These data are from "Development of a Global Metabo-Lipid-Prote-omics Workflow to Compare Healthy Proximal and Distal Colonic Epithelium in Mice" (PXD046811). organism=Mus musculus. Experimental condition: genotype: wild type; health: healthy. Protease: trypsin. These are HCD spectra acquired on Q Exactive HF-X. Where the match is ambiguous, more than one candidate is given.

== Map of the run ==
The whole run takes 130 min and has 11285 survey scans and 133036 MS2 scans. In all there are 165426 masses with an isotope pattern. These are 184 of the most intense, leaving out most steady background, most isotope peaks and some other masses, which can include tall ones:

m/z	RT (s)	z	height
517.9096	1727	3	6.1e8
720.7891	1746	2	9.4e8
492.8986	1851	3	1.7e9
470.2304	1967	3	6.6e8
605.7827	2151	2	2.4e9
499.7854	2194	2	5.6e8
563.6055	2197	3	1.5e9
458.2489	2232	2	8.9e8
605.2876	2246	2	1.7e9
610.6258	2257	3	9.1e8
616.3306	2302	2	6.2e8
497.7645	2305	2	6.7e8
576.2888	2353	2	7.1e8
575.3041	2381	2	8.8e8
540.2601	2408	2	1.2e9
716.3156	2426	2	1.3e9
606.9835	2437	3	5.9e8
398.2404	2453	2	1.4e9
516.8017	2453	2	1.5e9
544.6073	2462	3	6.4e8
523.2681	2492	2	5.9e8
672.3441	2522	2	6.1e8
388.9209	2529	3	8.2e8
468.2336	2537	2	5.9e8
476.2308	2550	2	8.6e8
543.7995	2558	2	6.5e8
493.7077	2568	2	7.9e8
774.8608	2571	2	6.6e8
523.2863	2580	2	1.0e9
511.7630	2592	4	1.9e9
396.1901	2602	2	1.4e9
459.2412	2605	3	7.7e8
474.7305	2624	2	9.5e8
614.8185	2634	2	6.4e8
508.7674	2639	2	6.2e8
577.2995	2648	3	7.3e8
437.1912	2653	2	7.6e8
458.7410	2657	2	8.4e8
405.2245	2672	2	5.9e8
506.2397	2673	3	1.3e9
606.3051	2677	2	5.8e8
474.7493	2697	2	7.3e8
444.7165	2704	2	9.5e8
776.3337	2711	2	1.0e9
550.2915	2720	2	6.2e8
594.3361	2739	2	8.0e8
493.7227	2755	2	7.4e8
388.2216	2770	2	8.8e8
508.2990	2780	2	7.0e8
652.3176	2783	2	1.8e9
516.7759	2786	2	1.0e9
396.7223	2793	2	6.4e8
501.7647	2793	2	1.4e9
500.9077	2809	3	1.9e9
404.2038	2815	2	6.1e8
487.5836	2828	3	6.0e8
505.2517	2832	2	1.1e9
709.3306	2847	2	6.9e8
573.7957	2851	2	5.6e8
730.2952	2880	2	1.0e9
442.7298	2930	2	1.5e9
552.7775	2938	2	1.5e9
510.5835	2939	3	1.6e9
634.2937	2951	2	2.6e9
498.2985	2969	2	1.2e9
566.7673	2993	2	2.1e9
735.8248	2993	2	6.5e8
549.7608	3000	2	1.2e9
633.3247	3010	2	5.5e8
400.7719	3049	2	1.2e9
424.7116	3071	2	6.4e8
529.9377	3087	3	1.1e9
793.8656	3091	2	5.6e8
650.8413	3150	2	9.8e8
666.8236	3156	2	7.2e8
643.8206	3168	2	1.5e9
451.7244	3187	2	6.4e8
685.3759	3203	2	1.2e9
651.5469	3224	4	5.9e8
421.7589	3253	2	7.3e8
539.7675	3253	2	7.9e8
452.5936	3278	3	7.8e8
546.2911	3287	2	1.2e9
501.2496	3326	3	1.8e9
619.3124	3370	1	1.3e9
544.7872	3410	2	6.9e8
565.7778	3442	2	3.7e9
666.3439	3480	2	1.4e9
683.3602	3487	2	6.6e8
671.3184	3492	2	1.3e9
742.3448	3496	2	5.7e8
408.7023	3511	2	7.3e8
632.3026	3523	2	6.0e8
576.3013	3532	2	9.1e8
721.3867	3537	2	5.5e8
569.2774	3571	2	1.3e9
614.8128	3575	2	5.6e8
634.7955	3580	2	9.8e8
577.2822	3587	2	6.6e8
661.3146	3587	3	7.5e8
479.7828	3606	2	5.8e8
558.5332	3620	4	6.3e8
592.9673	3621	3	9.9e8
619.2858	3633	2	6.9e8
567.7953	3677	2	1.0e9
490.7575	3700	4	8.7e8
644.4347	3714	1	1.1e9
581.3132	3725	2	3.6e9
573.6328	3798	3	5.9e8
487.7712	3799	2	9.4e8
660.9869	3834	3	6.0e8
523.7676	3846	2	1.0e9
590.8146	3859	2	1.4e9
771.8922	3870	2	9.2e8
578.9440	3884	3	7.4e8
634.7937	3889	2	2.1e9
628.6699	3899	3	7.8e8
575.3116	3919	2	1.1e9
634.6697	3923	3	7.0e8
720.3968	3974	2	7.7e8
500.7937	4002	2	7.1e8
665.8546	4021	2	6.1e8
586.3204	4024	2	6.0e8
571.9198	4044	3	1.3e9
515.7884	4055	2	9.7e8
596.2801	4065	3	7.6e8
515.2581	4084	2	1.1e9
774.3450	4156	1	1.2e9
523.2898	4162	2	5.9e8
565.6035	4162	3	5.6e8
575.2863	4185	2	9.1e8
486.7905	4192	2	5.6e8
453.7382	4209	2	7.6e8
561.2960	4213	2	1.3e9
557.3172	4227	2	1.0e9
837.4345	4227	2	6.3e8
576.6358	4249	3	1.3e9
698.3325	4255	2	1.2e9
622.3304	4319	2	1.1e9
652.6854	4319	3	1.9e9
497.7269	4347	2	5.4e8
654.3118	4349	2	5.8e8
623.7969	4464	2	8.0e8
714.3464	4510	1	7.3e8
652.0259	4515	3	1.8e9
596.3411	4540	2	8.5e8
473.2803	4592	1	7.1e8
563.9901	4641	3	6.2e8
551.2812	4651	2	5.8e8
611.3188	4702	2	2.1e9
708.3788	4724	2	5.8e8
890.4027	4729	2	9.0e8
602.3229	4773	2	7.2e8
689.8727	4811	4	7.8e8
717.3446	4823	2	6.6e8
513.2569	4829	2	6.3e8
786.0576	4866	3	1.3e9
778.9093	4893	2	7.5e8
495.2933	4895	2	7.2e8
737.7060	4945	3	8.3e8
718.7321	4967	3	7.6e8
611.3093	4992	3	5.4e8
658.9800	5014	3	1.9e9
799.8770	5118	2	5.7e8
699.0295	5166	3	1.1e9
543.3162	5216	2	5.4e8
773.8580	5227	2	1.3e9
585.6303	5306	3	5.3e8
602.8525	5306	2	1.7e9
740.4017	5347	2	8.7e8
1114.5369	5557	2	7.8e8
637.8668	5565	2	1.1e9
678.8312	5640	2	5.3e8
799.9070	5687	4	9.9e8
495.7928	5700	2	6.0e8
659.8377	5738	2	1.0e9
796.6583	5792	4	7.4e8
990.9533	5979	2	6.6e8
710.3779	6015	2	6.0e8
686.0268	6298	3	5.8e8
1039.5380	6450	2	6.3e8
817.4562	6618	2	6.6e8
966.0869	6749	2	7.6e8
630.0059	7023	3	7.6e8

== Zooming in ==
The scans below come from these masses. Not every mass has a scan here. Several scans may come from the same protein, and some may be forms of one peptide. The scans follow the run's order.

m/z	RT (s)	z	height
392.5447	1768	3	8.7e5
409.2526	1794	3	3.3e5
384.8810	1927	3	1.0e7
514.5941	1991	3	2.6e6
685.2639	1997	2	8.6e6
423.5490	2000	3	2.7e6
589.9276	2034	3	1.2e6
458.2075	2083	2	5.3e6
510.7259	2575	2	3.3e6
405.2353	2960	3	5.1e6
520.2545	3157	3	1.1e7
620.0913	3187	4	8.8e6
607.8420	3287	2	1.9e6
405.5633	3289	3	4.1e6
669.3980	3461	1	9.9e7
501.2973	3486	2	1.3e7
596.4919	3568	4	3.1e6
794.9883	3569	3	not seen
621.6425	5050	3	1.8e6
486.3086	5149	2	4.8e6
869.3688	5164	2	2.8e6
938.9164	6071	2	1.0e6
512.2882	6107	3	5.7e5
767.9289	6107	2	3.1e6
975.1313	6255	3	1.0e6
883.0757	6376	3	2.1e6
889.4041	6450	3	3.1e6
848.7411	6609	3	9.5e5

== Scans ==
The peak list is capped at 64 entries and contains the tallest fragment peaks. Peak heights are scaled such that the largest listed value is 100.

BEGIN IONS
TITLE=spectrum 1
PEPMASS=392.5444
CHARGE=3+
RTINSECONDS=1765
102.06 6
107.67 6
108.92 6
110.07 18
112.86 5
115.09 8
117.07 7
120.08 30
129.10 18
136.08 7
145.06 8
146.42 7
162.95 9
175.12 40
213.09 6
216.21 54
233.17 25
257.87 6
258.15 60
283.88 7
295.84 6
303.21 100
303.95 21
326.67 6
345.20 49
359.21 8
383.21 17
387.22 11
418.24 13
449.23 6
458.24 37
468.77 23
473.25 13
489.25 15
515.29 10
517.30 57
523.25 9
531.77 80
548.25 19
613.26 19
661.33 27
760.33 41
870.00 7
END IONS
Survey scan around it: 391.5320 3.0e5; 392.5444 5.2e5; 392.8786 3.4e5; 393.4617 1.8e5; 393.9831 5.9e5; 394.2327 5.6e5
Suggested sequence: LFERDPDKR, probability 0.99
Protein: Protein kinase C delta type (Prkcd, P28867)
Matched peaks: [(102.06, "E immonium"), (120.08, "F immonium"), (175.12, "y1"), (213.09, "internal-DP"), (233.17, "a2"), (258.15, "y4(2+)"), (303.21, "y2"), (418.24, "y3"), (449.23, "y7-18(2+)"), (458.24, "y7(2+)"), (515.29, "y4"), (523.25, "y8-17(2+)"), (531.77, "y8(2+)"), (548.25, "internal-FERD"), (661.33, "b5")]

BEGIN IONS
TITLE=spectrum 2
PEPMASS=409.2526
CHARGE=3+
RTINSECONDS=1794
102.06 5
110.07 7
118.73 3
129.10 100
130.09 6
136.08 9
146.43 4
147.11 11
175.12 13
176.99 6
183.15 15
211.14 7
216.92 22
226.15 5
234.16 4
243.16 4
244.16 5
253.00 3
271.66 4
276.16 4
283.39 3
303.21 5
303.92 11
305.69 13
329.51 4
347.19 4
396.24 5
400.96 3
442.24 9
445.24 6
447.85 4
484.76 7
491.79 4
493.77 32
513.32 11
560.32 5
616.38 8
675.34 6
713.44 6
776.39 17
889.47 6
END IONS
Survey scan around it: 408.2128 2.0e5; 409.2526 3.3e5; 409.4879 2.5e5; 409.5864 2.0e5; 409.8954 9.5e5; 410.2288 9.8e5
Suggested sequence: RKVEPPFKPK, probability 0.90
Protein: Protein kinase C delta type (Prkcd, P28867)
Matched peaks: [(102.06, "E immonium"), (129.10, "y1-18"), (130.09, "y1-17"), (147.11, "y1"), (226.15, "y2-18"), (244.16, "y2"), (305.69, "b5(2+)"), (491.79, "b8(2+)"), (513.32, "b4"), (616.38, "y5"), (713.44, "y6")]

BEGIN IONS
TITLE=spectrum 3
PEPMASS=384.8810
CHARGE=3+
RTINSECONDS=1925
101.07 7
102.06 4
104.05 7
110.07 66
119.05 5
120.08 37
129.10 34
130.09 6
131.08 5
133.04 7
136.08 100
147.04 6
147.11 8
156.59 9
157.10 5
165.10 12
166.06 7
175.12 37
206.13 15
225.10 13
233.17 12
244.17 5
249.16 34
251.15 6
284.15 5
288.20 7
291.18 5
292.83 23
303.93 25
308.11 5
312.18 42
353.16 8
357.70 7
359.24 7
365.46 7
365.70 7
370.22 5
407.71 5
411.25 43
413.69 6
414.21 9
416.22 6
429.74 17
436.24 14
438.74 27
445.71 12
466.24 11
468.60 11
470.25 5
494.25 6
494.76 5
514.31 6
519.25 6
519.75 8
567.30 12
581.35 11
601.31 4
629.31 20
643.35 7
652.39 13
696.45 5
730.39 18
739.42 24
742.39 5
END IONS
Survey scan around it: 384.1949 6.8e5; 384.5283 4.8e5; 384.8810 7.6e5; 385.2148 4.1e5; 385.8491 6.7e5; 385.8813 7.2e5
Suggested sequence: YIHSAGIVHR, probability 0.99
Protein: Mitogen-activated protein kinase 13 (Mapk13, Q9Z1B7)
Matched peaks: [(110.07, "H immonium"), (136.08, "Y immonium"), (156.59, "y2(2+)"), (175.12, "y1"), (206.13, "y3(2+)"), (225.10, "internal-HS"), (249.16, "a2"), (251.15, "internal-IH"), (291.18, "y5(2+)"), (292.83, "y8(3+)"), (312.18, "y2"), (353.16, "internal-HSAG"), (370.22, "y7(2+)"), (411.25, "y3"), (414.21, "b3"), (429.74, "y8-18(2+)"), (438.74, "y8(2+)"), (581.35, "y5"), (601.31, "a6"), (629.31, "b6"), (652.39, "y6"), (739.42, "y7"), (742.39, "b7")]

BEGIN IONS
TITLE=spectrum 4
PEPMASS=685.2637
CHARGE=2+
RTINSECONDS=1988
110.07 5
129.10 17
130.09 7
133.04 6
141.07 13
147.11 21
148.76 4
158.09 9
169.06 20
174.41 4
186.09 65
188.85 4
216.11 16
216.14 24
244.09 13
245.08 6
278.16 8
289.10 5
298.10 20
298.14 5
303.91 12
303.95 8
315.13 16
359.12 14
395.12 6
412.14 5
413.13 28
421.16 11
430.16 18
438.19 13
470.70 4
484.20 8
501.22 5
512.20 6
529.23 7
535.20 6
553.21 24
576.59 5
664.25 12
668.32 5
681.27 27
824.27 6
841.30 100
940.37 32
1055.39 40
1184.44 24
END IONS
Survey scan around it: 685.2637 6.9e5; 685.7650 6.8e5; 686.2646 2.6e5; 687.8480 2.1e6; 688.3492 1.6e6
Suggested sequence: ANEDVC[Carbamidomethyl]QDC[Carbamidomethyl]MK, probability 0.99
Protein: Prosaposin (Psap, Q61207)
Matched peaks: [(129.10, "y1-18"), (130.09, "y1-17"), (133.04, "C(cam) immonium"), (147.11, "y1"), (158.09, "a2"), (169.06, "b2-17"), (186.09, "b2"), (244.09, "internal-NE"), (245.08, "internal-ED"), (278.16, "y2"), (289.10, "internal-C[Carbamidomethyl]Q"), (298.10, "b3-17"), (315.13, "b3"), (359.12, "internal-NED"), (412.14, "b4-18"), (413.13, "b4-17"), (421.16, "y6(2+)"), (430.16, "b4"), (438.19, "y3"), (512.20, "b5-17"), (529.23, "b5"), (535.20, "y4-18"), (553.21, "y4"), (664.25, "y5-17"), (681.27, "y5"), (824.27, "y6-17"), (841.30, "y6"), (940.37, "y7"), (1055.39, "y8"), (1184.44, "y9")]

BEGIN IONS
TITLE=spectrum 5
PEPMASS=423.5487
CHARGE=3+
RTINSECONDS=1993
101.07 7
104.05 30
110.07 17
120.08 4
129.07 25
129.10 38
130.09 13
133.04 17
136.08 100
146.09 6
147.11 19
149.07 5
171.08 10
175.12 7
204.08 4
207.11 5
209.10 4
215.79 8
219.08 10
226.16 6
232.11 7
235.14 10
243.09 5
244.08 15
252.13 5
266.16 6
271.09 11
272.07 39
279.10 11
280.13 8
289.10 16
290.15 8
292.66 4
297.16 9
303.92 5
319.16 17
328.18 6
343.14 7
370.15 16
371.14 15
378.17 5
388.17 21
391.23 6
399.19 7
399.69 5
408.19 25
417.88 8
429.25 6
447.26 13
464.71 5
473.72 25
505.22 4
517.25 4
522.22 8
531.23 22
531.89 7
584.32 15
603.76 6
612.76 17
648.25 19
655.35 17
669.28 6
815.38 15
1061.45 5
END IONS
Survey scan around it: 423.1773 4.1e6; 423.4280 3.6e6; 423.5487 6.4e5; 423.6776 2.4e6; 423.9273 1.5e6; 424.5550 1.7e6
Suggested sequence: KIEAYMKDDR, probability 0.55; or AAQTSVAYGC[Carbamidomethyl]IK, probability 0.10; or other, probability 0.35
Protein: Inositol-tetrakisphosphate 1-kinase (Itpk1, Q8BYN3), if the peptide is right
Matched peaks for the leading candidate: [(104.05, "M immonium"), (136.08, "Y immonium"), (175.12, "y1"), (290.15, "y2"), (505.22, "y8-18(2+)")]

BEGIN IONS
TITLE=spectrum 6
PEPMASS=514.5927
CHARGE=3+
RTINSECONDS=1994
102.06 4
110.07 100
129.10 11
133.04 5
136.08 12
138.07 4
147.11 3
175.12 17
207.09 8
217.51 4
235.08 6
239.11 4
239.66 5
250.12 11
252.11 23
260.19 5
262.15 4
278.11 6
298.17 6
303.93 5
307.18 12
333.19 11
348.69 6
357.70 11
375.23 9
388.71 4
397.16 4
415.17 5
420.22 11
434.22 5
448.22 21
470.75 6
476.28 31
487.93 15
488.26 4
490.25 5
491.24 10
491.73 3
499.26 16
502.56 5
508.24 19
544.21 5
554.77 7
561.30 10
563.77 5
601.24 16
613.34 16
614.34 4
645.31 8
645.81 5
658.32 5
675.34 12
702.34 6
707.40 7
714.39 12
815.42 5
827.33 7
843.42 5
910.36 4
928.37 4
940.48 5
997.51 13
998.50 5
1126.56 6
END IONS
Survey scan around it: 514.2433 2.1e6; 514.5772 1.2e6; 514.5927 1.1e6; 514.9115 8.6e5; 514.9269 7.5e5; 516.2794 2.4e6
Suggested sequence: HRVIGSGC[Carbamidomethyl]NLDSAR, probability 0.90
Protein: L-lactate dehydrogenase B chain (Ldhb, P16125)
Matched peaks: [(110.07, "H immonium"), (133.04, "C(cam) immonium"), (175.12, "y1"), (333.19, "y3"), (434.22, "b8(2+)"), (448.22, "y4"), (491.24, "b9(2+)"), (561.30, "y5"), (658.32, "y6-17"), (675.34, "y6"), (707.40, "b7")]

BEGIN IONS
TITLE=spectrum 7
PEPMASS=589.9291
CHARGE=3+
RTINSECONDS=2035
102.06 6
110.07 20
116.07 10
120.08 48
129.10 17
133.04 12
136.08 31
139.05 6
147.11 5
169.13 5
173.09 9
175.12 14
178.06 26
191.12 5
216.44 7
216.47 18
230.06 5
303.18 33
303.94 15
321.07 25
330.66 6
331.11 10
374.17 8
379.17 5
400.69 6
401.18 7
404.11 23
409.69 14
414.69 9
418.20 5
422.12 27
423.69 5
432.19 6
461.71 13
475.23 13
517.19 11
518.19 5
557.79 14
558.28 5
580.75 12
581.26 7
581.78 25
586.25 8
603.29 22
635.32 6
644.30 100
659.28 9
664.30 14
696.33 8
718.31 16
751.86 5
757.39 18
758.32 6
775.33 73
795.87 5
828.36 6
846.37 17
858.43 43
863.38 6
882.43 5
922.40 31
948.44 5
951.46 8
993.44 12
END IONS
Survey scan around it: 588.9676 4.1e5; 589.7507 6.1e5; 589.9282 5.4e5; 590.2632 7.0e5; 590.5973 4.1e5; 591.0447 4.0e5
Suggested sequence: HKDGSYSAFGDQNGER, probability 0.90
Protein: Murinoglobulin-1 (Mug1, P28665) (or a close relative)
Matched peaks: [(102.06, "E immonium"), (110.07, "H immonium"), (120.08, "F immonium"), (136.08, "Y immonium"), (175.12, "y1"), (379.17, "b7-18(2+)"), (414.69, "b8-18(2+)"), (423.69, "b8(2+)"), (461.71, "y8(2+)"), (475.23, "y4"), (586.25, "y5-17"), (603.29, "y5"), (718.31, "y6"), (775.33, "b7"), (828.36, "b8-18"), (846.37, "b8"), (922.40, "y8"), (993.44, "b9")]
Probably mixed in: C[Carbamidomethyl]C[Carbamidomethyl]TLPEDQR [z=2] - y2 303.18, b2 321.07, y3 418.20, b3 422.12, y5 644.30, y6 757.39, y7 858.43

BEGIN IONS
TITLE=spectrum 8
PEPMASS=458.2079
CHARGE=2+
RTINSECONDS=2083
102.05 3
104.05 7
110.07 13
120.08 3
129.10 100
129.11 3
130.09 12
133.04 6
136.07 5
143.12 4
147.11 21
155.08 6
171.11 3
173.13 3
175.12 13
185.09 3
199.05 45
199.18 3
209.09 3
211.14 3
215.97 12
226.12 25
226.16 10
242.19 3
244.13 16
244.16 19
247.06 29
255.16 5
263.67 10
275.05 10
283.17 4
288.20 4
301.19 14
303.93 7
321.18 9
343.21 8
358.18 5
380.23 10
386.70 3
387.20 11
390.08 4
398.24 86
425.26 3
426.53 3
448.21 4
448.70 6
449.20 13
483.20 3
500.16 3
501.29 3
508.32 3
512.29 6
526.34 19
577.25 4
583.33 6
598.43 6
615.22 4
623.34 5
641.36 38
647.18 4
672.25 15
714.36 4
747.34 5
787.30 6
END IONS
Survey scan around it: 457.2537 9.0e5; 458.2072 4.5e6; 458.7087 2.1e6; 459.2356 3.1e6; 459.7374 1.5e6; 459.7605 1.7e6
Suggested sequence: C[Pyro-carbamidomethyl]MDKPGPK, probability 0.90
Protein: Mitochondrial import inner membrane translocase subunit Tim8 A (Timm8a1, Q9WVA2)
Matched peaks: [(104.05, "M immonium"), (129.10, "y1-18"), (130.09, "y1-17"), (147.11, "y1"), (155.08, "internal-PG"), (226.16, "y2-18"), (244.13, "internal-DK"), (244.16, "y2"), (247.06, "a2"), (255.16, "y5-17(2+)"), (263.67, "y5(2+)"), (275.05, "b2"), (301.19, "y3"), (321.18, "y6(2+)"), (380.23, "y4-18"), (386.70, "y7(2+)"), (390.08, "b3"), (398.24, "y4"), (449.20, "prec-18(2+)"), (500.16, "b4-18"), (526.34, "y5"), (615.22, "b5"), (641.36, "y6"), (672.25, "b6")]

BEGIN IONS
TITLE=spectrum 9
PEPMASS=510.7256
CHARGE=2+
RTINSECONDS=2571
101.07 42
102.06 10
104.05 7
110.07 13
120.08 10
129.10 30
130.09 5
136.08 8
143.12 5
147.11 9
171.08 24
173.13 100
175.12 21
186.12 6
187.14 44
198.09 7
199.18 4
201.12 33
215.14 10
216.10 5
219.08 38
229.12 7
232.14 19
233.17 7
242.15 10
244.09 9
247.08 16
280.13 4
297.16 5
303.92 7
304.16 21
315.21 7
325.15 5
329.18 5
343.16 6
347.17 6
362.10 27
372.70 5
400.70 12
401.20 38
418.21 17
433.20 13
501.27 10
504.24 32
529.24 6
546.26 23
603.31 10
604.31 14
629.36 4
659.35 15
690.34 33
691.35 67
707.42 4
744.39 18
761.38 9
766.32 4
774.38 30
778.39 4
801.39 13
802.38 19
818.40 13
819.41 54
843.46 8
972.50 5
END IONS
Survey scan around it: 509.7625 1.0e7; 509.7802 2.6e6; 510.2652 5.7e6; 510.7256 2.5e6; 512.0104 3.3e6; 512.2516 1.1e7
Suggested sequence: DMDLQADGR, probability 0.99
Protein: Thrombomodulin (Thbd, P15306)
Matched peaks: [(101.07, "Q immonium"), (104.05, "M immonium"), (175.12, "y1"), (219.08, "a2"), (232.14, "y2"), (244.09, "internal-ADG"), (247.08, "b2"), (347.17, "y3"), (362.10, "b3"), (418.21, "y4"), (529.24, "y5-17"), (546.26, "y5"), (659.35, "y6"), (774.38, "y7")]
Probably mixed in: SLQSVAEER [z=2] - b2 201.12, y2 304.16, b3 329.18, y3 433.20, y4 504.24, y5 603.31, y6 690.34, y7 818.40

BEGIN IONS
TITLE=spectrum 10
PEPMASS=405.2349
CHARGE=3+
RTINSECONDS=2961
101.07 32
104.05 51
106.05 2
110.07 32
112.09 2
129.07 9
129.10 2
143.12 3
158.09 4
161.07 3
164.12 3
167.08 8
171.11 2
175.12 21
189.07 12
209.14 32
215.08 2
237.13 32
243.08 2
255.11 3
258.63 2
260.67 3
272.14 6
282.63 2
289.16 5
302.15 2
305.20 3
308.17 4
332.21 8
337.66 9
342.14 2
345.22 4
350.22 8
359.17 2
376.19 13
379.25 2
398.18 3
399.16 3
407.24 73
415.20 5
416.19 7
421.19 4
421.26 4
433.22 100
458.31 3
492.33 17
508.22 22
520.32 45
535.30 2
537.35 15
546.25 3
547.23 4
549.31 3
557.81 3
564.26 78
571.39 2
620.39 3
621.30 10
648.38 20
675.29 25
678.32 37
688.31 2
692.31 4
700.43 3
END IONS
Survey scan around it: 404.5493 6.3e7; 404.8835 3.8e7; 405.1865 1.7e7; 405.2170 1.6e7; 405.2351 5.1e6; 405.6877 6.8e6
Suggested sequence: VDNGKELIAVR, probability 0.90
Protein: Fatty acid-binding protein, intestinal (Fabp2, P55050)
Matched peaks: [(112.09, "R-17 immonium"), (158.09, "y1-17"), (175.12, "y1"), (345.22, "y3"), (458.31, "y4"), (557.81, "y10(2+)"), (571.39, "y5"), (700.43, "y6")]
Probably mixed in: HVIGLQMGSNR [z=3] - b2 237.13, y2 289.16, b3 350.22, y3 376.19, b4 407.24, y4 433.22, b5 520.32, y5 564.26, b6 648.38, y6 692.31

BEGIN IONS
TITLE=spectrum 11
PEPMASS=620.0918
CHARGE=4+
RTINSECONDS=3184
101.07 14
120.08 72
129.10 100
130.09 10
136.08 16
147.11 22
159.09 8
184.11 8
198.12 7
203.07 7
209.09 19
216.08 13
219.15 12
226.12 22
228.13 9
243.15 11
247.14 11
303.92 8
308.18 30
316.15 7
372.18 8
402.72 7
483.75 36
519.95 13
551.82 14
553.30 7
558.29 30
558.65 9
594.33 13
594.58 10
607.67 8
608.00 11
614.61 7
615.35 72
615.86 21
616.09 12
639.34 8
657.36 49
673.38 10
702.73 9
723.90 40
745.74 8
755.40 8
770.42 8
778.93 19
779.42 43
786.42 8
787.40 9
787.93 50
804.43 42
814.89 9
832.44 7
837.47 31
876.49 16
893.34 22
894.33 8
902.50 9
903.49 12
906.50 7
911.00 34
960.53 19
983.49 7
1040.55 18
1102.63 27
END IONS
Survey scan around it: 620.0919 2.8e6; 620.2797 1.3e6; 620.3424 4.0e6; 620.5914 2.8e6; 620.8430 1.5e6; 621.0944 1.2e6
Suggested sequence: NKESVVFVQTDKPVYKPGQSVK, probability 0.99
Protein: Murinoglobulin-1 (Mug1, P28665) (or a close relative)
Matched peaks: [(101.07, "Q immonium"), (120.08, "F immonium"), (129.10, "y1-18"), (130.09, "y1-17"), (136.08, "Y immonium"), (147.11, "y1"), (219.15, "internal-VF-28"), (226.12, "b2-17"), (228.13, "internal-VQ"), (243.15, "b2"), (247.14, "internal-VF"), (308.18, "y6(2+)"), (316.15, "internal-ESV"), (372.18, "b3"), (402.72, "b7(2+)"), (551.82, "y10(2+)"), (558.29, "b5"), (558.65, "y15(3+)"), (607.67, "y16(3+)"), (608.00, "y16(3+) M+1"), (615.35, "y6"), (639.34, "b6-18"), (657.36, "b6"), (673.38, "y12(2+)"), (702.73, "y19(3+)"), (723.90, "y13(2+)"), (745.74, "y20(3+)"), (778.93, "y14-18(2+)"), (779.42, "y14-17(2+)"), (787.40, "b7-17"), (787.93, "y14(2+)"), (804.43, "b7"), (837.47, "y15(2+)"), (902.50, "y16-17(2+)"), (903.49, "b8"), (906.50, "y8"), (911.00, "y16(2+)"), (960.53, "y17(2+)"), (1102.63, "y10")]

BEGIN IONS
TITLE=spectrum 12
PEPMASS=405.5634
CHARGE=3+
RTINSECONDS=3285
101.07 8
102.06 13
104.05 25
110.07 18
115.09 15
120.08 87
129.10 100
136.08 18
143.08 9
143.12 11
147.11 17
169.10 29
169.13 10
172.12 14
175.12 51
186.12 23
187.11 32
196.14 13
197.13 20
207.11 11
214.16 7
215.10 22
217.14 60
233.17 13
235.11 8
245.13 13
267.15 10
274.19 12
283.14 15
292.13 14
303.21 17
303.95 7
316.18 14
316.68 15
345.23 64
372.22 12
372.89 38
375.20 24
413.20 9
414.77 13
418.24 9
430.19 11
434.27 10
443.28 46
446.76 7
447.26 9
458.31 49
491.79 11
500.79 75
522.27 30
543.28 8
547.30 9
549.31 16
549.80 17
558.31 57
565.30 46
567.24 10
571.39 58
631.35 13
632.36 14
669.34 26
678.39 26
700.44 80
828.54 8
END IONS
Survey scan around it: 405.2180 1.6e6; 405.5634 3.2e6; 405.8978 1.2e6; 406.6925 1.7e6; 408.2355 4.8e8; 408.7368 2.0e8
Against scan 10, this peptide measures about 0.99 Da heavier. Shared peaks include scan 10's y1, y3, y4, y5 and y6. Moved by the same mass, divided by the ion's charge: scan 10's y10(2+) to 558.31.
Suggested sequence: VDN[Deamidated]GKELIAVR, probability 0.99
Protein: Fatty acid-binding protein, intestinal (Fabp2, P55050)
Matched peaks: [(102.06, "E immonium"), (175.12, "y1"), (187.11, "a2"), (215.10, "b2"), (274.19, "y2"), (345.23, "y3"), (414.77, "y7(2+)"), (430.19, "internal-N[Deamidated]GKE"), (443.28, "y8(2+)"), (458.31, "y4"), (491.79, "y9-18(2+)"), (500.79, "y9(2+)"), (549.31, "y10-18(2+)"), (549.80, "y10-17(2+)"), (558.31, "y10(2+)"), (571.39, "y5"), (700.44, "y6"), (828.54, "y7")]

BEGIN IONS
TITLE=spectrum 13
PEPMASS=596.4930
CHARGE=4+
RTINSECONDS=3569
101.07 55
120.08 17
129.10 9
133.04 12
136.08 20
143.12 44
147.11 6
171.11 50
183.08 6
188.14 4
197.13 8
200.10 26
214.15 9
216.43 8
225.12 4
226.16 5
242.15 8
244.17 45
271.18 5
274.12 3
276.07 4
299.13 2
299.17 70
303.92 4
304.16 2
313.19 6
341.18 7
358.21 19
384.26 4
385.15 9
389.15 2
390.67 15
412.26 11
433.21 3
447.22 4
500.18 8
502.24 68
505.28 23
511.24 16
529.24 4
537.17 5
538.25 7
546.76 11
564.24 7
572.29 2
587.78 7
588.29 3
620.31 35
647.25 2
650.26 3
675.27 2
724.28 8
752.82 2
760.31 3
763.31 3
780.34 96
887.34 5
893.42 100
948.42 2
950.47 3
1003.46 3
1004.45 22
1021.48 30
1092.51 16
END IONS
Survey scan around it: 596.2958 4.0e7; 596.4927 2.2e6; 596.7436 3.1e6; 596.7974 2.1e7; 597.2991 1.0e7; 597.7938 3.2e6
Suggested sequence: VNHKEEDSC[Carbamidomethyl]SYFYC[Carbamidomethyl]MEER, probability 0.90
Protein: Murinoglobulin-1 (Mug1, P28665)
Matched peaks: [(120.08, "F immonium"), (133.04, "C(cam) immonium"), (136.08, "Y immonium"), (304.16, "y2"), (433.21, "y3"), (564.24, "y4"), (675.27, "b11(2+)"), (724.28, "y5"), (887.34, "y6")]
Probably mixed in: VAQLC[Carbamidomethyl]DFNPK [z=2] - y1 147.11, b2 171.11, y2 244.17, b3 299.17, y3 358.21, b4 412.26, y4 505.28, b5 572.29, y5 620.31, y6 780.34, y7 893.42, b8 948.42, y8 1021.48, y9 1092.51

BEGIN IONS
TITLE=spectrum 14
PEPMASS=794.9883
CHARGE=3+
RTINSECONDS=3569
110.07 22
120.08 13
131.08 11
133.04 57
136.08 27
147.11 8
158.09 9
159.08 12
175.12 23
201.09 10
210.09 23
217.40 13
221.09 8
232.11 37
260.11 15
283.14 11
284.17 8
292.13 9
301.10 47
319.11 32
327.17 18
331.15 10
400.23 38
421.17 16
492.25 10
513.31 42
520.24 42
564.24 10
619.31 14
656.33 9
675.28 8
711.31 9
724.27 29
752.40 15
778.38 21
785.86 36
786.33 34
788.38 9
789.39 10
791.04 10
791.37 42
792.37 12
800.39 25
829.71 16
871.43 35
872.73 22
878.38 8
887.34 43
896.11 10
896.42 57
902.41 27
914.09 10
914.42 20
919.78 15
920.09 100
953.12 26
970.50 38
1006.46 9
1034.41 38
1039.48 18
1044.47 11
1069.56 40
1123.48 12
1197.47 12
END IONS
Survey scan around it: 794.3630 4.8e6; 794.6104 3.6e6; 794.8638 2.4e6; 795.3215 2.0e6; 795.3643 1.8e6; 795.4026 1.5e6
Same neutral mass as scan 13, at another charge and at about the same time. The peaks in common include scan 13's b11(2+), y4, y5 and y6.
Suggested sequence: VNHKEEDSC[Carbamidomethyl]SYFYC[Carbamidomethyl]MEER, probability 0.90
Protein: Murinoglobulin-1 (Mug1, P28665)
Matched peaks: [(110.07, "H immonium"), (120.08, "F immonium"), (133.04, "C(cam) immonium"), (136.08, "Y immonium"), (158.09, "y1-17"), (175.12, "y1"), (564.24, "y4"), (675.28, "b11(2+)"), (724.27, "y5"), (887.34, "y6"), (1034.41, "y7"), (1197.47, "y8")]
Probably mixed in: GTC[Carbamidomethyl]VAAEDQRPINYC[Carbamidomethyl]ETGLHNC[Carbamidomethyl]DIPQR [z=4] - b2 159.08, b3 319.11, y3 400.23, y4 513.31, y6 788.38, y7 902.41, y8 1039.48

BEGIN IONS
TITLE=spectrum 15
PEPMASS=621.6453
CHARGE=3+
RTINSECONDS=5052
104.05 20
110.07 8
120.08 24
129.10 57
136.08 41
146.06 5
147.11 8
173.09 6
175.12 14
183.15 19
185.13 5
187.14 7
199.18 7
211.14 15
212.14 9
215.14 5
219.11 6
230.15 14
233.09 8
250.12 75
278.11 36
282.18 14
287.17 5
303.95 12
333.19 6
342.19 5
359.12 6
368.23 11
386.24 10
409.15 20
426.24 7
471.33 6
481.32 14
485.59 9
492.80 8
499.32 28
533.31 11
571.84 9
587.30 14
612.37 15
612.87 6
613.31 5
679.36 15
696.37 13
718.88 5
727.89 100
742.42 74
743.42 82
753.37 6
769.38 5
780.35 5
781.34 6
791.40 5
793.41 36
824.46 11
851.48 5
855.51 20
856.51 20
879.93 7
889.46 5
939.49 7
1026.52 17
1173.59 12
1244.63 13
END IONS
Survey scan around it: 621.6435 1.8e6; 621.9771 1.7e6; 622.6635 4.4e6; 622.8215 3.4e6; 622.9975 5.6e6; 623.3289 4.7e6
Suggested sequence: NYMPLAFSDKYSLGTR, probability 0.99
Protein: Isoform 2 of Dynactin subunit 4 (Dctn4, Q8CBY8-2)
Matched peaks: [(104.05, "M immonium"), (120.08, "F immonium"), (136.08, "Y immonium"), (175.12, "y1"), (183.15, "internal-PL-28"), (185.13, "internal-LA"), (211.14, "internal-PL"), (219.11, "internal-AF"), (250.12, "a2"), (278.11, "b2"), (282.18, "internal-PLA"), (333.19, "y3"), (342.19, "internal-MPL"), (409.15, "b3"), (485.59, "y13(3+)"), (533.31, "y5"), (587.30, "y10(2+)"), (679.36, "y12(2+)"), (696.37, "y6"), (718.88, "y13-18(2+)"), (727.89, "y13(2+)"), (793.41, "y14(2+)"), (824.46, "y7"), (939.49, "y8"), (1026.52, "y9"), (1173.59, "y10"), (1244.63, "y11")]

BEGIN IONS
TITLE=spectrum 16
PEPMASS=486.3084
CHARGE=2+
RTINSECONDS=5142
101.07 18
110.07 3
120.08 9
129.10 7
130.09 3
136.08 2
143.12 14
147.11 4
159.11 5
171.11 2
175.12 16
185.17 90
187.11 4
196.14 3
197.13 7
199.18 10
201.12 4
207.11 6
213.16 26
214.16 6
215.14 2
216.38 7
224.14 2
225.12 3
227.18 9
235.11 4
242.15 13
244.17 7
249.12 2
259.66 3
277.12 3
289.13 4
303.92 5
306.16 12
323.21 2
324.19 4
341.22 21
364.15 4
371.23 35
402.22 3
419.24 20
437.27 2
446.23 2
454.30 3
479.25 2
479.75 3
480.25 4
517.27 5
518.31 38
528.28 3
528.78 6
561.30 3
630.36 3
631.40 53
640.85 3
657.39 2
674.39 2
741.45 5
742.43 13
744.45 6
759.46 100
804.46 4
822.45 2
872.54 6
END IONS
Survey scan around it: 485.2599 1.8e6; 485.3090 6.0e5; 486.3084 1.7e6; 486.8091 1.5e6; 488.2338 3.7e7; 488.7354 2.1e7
Suggested sequence: VIQIVLMR, probability 0.99
Protein: Protein kinase C delta type (Prkcd, P28867)
Matched peaks: [(101.07, "Q immonium"), (175.12, "y1"), (185.17, "a2"), (213.16, "b2"), (214.16, "internal-IQ-28"), (242.15, "internal-IQ"), (259.66, "y4(2+)"), (289.13, "y2-17"), (306.16, "y2"), (323.21, "b3-18"), (324.19, "b3-17"), (341.22, "b3"), (402.22, "y3-17"), (419.24, "y3"), (437.27, "b4-17"), (454.30, "b4"), (518.31, "y4"), (631.40, "y5"), (742.43, "y6-17"), (759.46, "y6"), (872.54, "y7")]

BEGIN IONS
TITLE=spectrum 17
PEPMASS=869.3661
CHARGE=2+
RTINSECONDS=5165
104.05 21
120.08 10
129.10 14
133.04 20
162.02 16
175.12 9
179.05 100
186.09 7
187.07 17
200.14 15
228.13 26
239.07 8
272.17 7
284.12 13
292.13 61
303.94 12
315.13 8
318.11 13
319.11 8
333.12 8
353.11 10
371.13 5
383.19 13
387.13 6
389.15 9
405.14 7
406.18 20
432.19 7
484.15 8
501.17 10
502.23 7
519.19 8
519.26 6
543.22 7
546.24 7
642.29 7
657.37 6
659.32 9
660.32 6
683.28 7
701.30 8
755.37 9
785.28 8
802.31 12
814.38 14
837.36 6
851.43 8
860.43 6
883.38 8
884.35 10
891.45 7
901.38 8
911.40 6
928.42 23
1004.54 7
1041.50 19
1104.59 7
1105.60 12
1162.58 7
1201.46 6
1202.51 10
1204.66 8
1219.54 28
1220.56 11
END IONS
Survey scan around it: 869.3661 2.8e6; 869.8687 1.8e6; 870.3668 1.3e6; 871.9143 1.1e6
Suggested sequence: GEMSNPGEVC[Carbamidomethyl]SALNLC[Carbamidomethyl], probability 0.99
Protein: Prosaposin (Psap, Q61207)
Matched peaks: [(104.05, "M immonium"), (133.04, "C(cam) immonium"), (179.05, "y1"), (187.07, "b2"), (200.14, "internal-LN-28"), (228.13, "internal-LN"), (284.12, "internal-PGE"), (292.13, "y2"), (318.11, "b3"), (319.11, "internal-C[Carbamidomethyl]SA"), (333.12, "internal-MSN"), (383.19, "internal-PGEV"), (387.13, "b4-18"), (389.15, "y3-17"), (405.14, "b4"), (406.18, "y3"), (432.19, "internal-C[Carbamidomethyl]SAL"), (501.17, "b5-18"), (502.23, "y4-17"), (519.19, "b5"), (519.26, "y4"), (543.22, "internal-PGEVC[Carbamidomethyl]"), (659.32, "y6-18"), (785.28, "b8-17"), (802.31, "b8"), (837.36, "y7"), (884.35, "b9-17"), (901.38, "b9"), (1201.46, "b12-18"), (1202.51, "y11-17"), (1219.54, "y11")]

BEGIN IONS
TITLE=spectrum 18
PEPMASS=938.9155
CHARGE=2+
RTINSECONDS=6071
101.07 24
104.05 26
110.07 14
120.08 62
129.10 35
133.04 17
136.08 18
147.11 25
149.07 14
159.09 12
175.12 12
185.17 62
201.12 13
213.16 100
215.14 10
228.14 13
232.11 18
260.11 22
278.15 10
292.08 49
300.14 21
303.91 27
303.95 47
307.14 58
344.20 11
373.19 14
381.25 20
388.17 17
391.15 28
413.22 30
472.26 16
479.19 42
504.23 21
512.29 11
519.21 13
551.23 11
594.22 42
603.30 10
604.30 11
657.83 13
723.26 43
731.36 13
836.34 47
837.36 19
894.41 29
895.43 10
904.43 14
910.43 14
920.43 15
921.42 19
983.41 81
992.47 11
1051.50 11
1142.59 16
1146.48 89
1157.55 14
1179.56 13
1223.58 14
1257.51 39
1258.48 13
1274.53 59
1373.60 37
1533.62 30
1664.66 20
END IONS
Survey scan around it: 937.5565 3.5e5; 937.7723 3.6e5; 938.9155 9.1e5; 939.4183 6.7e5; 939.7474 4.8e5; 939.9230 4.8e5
Suggested sequence: VLMC[Carbamidomethyl]VQYFLEDGDC[Carbamidomethyl]K, probability 0.99
Protein: Protein kinase C delta type (Prkcd, P28867)
Matched peaks: [(101.07, "Q immonium"), (104.05, "M immonium"), (120.08, "F immonium"), (129.10, "y1-18"), (133.04, "C(cam) immonium"), (136.08, "Y immonium"), (147.11, "y1"), (185.17, "a2"), (213.16, "b2"), (228.14, "internal-VQ"), (232.11, "internal-C[Carbamidomethyl]V-28"), (260.11, "internal-C[Carbamidomethyl]V"), (292.08, "internal-MC[Carbamidomethyl]"), (307.14, "y2"), (344.20, "b3"), (388.17, "internal-C[Carbamidomethyl]VQ"), (391.15, "internal-MC[Carbamidomethyl]V"), (479.19, "y4"), (504.23, "b4"), (519.21, "internal-MC[Carbamidomethyl]VQ"), (551.23, "internal-C[Carbamidomethyl]VQY"), (594.22, "y5"), (603.30, "b5"), (723.26, "y6"), (731.36, "b6"), (836.34, "y7"), (983.41, "y8"), (1146.48, "y9"), (1257.51, "y10-17"), (1274.53, "y10"), (1373.60, "y11"), (1533.62, "y12"), (1664.66, "y13")]

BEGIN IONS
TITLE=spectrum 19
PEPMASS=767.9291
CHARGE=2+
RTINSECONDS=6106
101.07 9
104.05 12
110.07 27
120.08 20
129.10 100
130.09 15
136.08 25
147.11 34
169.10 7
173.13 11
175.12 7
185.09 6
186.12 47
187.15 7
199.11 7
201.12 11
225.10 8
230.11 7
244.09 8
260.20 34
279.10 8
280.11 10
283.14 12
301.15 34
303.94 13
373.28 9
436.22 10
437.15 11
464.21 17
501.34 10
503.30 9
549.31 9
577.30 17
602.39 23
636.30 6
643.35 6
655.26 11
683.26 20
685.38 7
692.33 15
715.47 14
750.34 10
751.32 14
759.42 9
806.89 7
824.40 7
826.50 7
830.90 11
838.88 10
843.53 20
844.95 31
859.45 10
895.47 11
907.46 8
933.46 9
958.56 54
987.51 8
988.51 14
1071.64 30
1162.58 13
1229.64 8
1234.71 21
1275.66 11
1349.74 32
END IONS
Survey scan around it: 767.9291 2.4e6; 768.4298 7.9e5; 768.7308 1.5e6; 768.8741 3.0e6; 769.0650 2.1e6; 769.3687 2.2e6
Suggested sequence: GKDYLDQLTQILK, probability 0.99
Protein: Mitogen-activated protein kinase 13 (Mapk13, Q9Z1B7)
Matched peaks: [(101.07, "Q immonium"), (129.10, "y1-18"), (130.09, "y1-17"), (136.08, "Y immonium"), (147.11, "y1"), (169.10, "b2-17"), (186.12, "b2"), (230.11, "internal-TQ"), (244.09, "internal-DQ"), (260.20, "y2"), (279.10, "internal-DY"), (283.14, "b3-18"), (301.15, "b3"), (373.28, "y3"), (436.22, "a4"), (464.21, "b4"), (501.34, "y4"), (549.31, "a5"), (577.30, "b5"), (602.39, "y5"), (692.33, "b6"), (715.47, "y6"), (759.42, "prec-17(2+)"), (826.50, "y7-17"), (843.53, "y7"), (958.56, "y8"), (1071.64, "y9"), (1162.58, "b10"), (1234.71, "y10"), (1275.66, "b11"), (1349.74, "y11")]

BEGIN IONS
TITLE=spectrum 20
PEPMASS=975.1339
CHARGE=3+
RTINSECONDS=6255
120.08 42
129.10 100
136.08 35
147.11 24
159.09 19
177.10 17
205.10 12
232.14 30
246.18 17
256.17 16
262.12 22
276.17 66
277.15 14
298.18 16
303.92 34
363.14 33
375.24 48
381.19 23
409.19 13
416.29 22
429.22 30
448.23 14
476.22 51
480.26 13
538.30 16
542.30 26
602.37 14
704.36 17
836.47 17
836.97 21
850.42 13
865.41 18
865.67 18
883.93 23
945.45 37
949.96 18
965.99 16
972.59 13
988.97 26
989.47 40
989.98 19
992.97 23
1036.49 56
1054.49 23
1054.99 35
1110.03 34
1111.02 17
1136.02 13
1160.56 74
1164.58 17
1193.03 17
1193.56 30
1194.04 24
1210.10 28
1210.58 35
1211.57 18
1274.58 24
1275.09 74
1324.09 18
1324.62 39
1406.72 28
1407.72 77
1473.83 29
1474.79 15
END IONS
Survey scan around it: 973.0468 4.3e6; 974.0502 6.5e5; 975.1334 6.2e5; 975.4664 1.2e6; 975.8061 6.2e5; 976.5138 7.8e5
Suggested sequence: FKVYNYMSPTFC[Carbamidomethyl]DHC[Carbamidomethyl]GSLLWGLVK picked at isotope +1, probability 0.99
Protein: Protein kinase C delta type (Prkcd, P28867)
Matched peaks: [(120.08, "F immonium"), (129.10, "y1-18"), (136.08, "Y immonium"), (147.11, "y1"), (159.09, "W immonium"), (246.18, "y2"), (276.17, "b2"), (375.24, "b3"), (416.29, "y4"), (538.30, "b4"), (602.37, "y5"), (945.45, "y16(2+)"), (972.59, "y9"), (988.97, "y17(2+)"), (989.47, "y17(2+) M+1"), (1054.49, "y18(2+)"), (1054.99, "y18(2+) M+1"), (1136.02, "y19(2+)"), (1193.03, "y20(2+)"), (1274.58, "y21(2+)"), (1275.09, "y21(2+) M+1"), (1324.09, "y22(2+)")]

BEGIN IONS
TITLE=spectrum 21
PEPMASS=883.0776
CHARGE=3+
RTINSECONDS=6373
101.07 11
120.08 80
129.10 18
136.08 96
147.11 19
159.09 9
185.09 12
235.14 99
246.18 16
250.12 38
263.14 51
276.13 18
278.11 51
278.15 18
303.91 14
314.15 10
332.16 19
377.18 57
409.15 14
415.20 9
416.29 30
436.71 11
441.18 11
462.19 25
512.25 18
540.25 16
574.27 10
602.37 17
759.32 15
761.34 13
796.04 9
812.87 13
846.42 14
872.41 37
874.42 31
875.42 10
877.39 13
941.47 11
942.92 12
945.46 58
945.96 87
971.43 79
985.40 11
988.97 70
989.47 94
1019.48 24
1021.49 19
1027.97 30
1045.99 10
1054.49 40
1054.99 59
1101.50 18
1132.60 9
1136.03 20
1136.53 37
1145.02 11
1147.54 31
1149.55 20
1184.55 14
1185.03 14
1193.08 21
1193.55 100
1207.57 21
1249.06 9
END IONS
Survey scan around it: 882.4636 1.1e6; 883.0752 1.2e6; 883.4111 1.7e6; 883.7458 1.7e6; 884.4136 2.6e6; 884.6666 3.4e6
Suggested sequence: VYNYMSPTFC[Carbamidomethyl]DHC[Carbamidomethyl]GSLLWGLVK, probability 0.99
Protein: Protein kinase C delta type (Prkcd, P28867)
Matched peaks: [(120.08, "F immonium"), (129.10, "y1-18"), (136.08, "Y immonium"), (147.11, "y1"), (159.09, "W immonium"), (235.14, "a2"), (246.18, "y2"), (263.14, "b2"), (377.18, "b3"), (409.15, "internal-NYM"), (416.29, "y4"), (441.18, "internal-YNY"), (512.25, "a4"), (540.25, "b4"), (602.37, "y5"), (877.39, "prec-17(3+)"), (945.46, "y16(2+)"), (945.96, "y16(2+) M+1"), (988.97, "y17(2+)"), (989.47, "y17(2+) M+1"), (1054.49, "y18(2+)"), (1054.99, "y18(2+) M+1"), (1136.03, "y19(2+)"), (1136.53, "y19(2+) M+1")]

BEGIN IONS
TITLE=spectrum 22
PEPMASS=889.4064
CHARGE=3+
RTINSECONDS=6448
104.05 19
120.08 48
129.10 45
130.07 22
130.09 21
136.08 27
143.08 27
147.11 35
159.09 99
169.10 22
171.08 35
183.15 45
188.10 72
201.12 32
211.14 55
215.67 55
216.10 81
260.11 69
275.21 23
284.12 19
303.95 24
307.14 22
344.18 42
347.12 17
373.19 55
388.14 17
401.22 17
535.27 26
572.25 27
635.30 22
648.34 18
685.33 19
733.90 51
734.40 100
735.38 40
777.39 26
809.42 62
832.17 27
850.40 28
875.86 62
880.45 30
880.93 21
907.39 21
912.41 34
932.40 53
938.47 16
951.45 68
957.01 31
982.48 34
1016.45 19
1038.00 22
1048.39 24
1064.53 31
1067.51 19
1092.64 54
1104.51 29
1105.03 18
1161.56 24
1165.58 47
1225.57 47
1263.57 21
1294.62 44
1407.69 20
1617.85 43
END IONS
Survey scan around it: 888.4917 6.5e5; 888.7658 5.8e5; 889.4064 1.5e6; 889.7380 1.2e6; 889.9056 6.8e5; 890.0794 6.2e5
Suggested sequence: NTGDADQWC[Carbamidomethyl]PLLETLTDAEMEKK picked at isotope +1, probability 0.45; or NTGDADQ[Deamidated]WC[Carbamidomethyl]PLLETLTDAEMEKK, probability 0.40
Protein: SWI/SNF-related matrix-associated actin-dependent regulator of chromatin subfamily B member 1 (Smarcb1, Q9Z0H3)
Matched peaks for the leading candidate: [(104.05, "M immonium"), (129.10, "y1-18"), (130.09, "y1-17"), (147.11, "y1"), (159.09, "W immonium"), (188.10, "a2"), (216.10, "b2"), (275.21, "y2"), (344.18, "internal-LET"), (388.14, "b4"), (735.38, "y6"), (809.42, "y14(2+)"), (850.40, "y7"), (880.93, "y15-17(2+)"), (951.45, "y8"), (982.48, "y16(2+)"), (1038.00, "y17-17(2+)"), (1048.39, "b9"), (1064.53, "y9"), (1165.58, "y10"), (1225.57, "y21(2+)"), (1294.62, "y11"), (1407.69, "y12"), (1617.85, "y14")]

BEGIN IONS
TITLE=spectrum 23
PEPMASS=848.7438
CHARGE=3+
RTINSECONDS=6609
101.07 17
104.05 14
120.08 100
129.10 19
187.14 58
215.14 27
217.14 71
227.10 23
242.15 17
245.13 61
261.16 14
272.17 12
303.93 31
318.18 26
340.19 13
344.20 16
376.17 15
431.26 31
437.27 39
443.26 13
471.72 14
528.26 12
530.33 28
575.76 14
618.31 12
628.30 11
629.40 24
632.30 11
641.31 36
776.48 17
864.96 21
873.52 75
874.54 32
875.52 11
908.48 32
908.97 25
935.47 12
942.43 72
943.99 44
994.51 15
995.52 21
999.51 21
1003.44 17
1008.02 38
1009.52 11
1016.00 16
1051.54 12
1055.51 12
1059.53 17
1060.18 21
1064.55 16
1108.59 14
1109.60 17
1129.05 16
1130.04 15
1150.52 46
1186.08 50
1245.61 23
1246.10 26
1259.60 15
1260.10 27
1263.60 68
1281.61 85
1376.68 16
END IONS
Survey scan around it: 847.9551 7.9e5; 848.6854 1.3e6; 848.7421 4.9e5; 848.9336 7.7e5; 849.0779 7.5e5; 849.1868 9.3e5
Suggested sequence: MIMFLDELGNVPELPDTTEHSR, probability 0.90
Protein: Ras GTPase-activating protein 1 (Rasa1, E9PYG6)
Matched peaks: [(104.05, "M immonium"), (120.08, "F immonium"), (217.14, "a2"), (245.13, "b2"), (340.19, "internal-PEL"), (376.17, "b3"), (471.72, "y8(2+)"), (528.26, "y4"), (618.31, "b5-18"), (632.30, "y11-18(2+)"), (641.31, "y11(2+)"), (942.43, "y8"), (1055.51, "y9"), (1245.61, "b11-18"), (1263.60, "b11"), (1281.61, "y11")]
Probably mixed in: TLDSWRDEFLIQASPRDPENFPFVVLGNK [z=4] - b2 215.14, y2 261.16, y3 318.18, y4 431.26, y5 530.33, y6 629.40, y8 873.52, b9 1150.52

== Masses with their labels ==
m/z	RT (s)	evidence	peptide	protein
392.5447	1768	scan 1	LFERDPDKR	Prkcd
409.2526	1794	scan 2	RKVEPPFKPK	Prkcd
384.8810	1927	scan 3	YIHSAGIVHR	Mapk13
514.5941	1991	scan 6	HRVIGSGC[Carbamidomethyl]NLDSAR	Ldhb
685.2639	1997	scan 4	ANEDVC[Carbamidomethyl]QDC[Carbamidomethyl]MK	Psap
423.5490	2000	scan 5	KIEAYMKDDR (uncertain)	Itpk1, if the peptide is right
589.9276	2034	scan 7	HKDGSYSAFGDQNGER	Mug1 (or a close relative)
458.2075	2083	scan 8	C[Pyro-carbamidomethyl]MDKPGPK	Timm8a1
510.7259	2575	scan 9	DMDLQADGR	Thbd
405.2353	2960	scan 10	VDNGKELIAVR	Fabp2
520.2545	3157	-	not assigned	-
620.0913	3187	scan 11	NKESVVFVQTDKPVYKPGQSVK	Mug1 (or a close relative)
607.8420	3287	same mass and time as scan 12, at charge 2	VDN[Deamidated]GKELIAVR	Fabp2
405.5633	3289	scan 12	VDN[Deamidated]GKELIAVR	Fabp2
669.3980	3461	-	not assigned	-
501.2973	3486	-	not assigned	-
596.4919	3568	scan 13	VNHKEEDSC[Carbamidomethyl]SYFYC[Carbamidomethyl]MEER	Mug1
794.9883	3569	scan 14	VNHKEEDSC[Carbamidomethyl]SYFYC[Carbamidomethyl]MEER	Mug1
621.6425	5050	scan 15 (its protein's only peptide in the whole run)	NYMPLAFSDKYSLGTR	Dctn4 (rests on one peptide)
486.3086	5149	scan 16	VIQIVLMR	Prkcd
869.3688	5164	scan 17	GEMSNPGEVC[Carbamidomethyl]SALNLC[Carbamidomethyl]	Psap
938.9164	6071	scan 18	VLMC[Carbamidomethyl]VQYFLEDGDC[Carbamidomethyl]K	Prkcd
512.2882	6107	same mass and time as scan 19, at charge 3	GKDYLDQLTQILK	Mapk13
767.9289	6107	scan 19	GKDYLDQLTQILK	Mapk13
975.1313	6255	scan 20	FKVYNYMSPTFC[Carbamidomethyl]DHC[Carbamidomethyl]GSLLWGLVK picked at isotope +1	Prkcd
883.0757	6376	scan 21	VYNYMSPTFC[Carbamidomethyl]DHC[Carbamidomethyl]GSLLWGLVK	Prkcd
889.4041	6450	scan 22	NTGDADQWC[Carbamidomethyl]PLLETLTDAEMEKK picked at isotope +1 (uncertain)	Smarcb1
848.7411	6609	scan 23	MIMFLDELGNVPELPDTTEHSR	Rasa1

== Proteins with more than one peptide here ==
- Scans 1, 2, 16, 18, 20 and 21: 6 peptides of Protein kinase C delta type (Prkcd, P28867). These scans cover residues 68-75, 114-128, 233-256, 580-588 and 612-621 of its 674 residues.
- Scans 3 and 19: 2 peptides of Mitogen-activated protein kinase 13 (Mapk13, Q9Z1B7). These scans cover residues 140-149 and 225-237 of its 366 residues.
- Scans 4 and 17: 2 peptides of Prosaposin (Psap, Q61207). These scans cover residues 123-138 and 192-202 of its 557 residues.
- Scans 7, 11, 13 and 14: 3 peptides of Murinoglobulin-1 (Mug1, P28665). These scans cover residues 124-145, 413-430 and 1022-1037 of its 1476 residues. 2 of the peptides could also come from a close relative.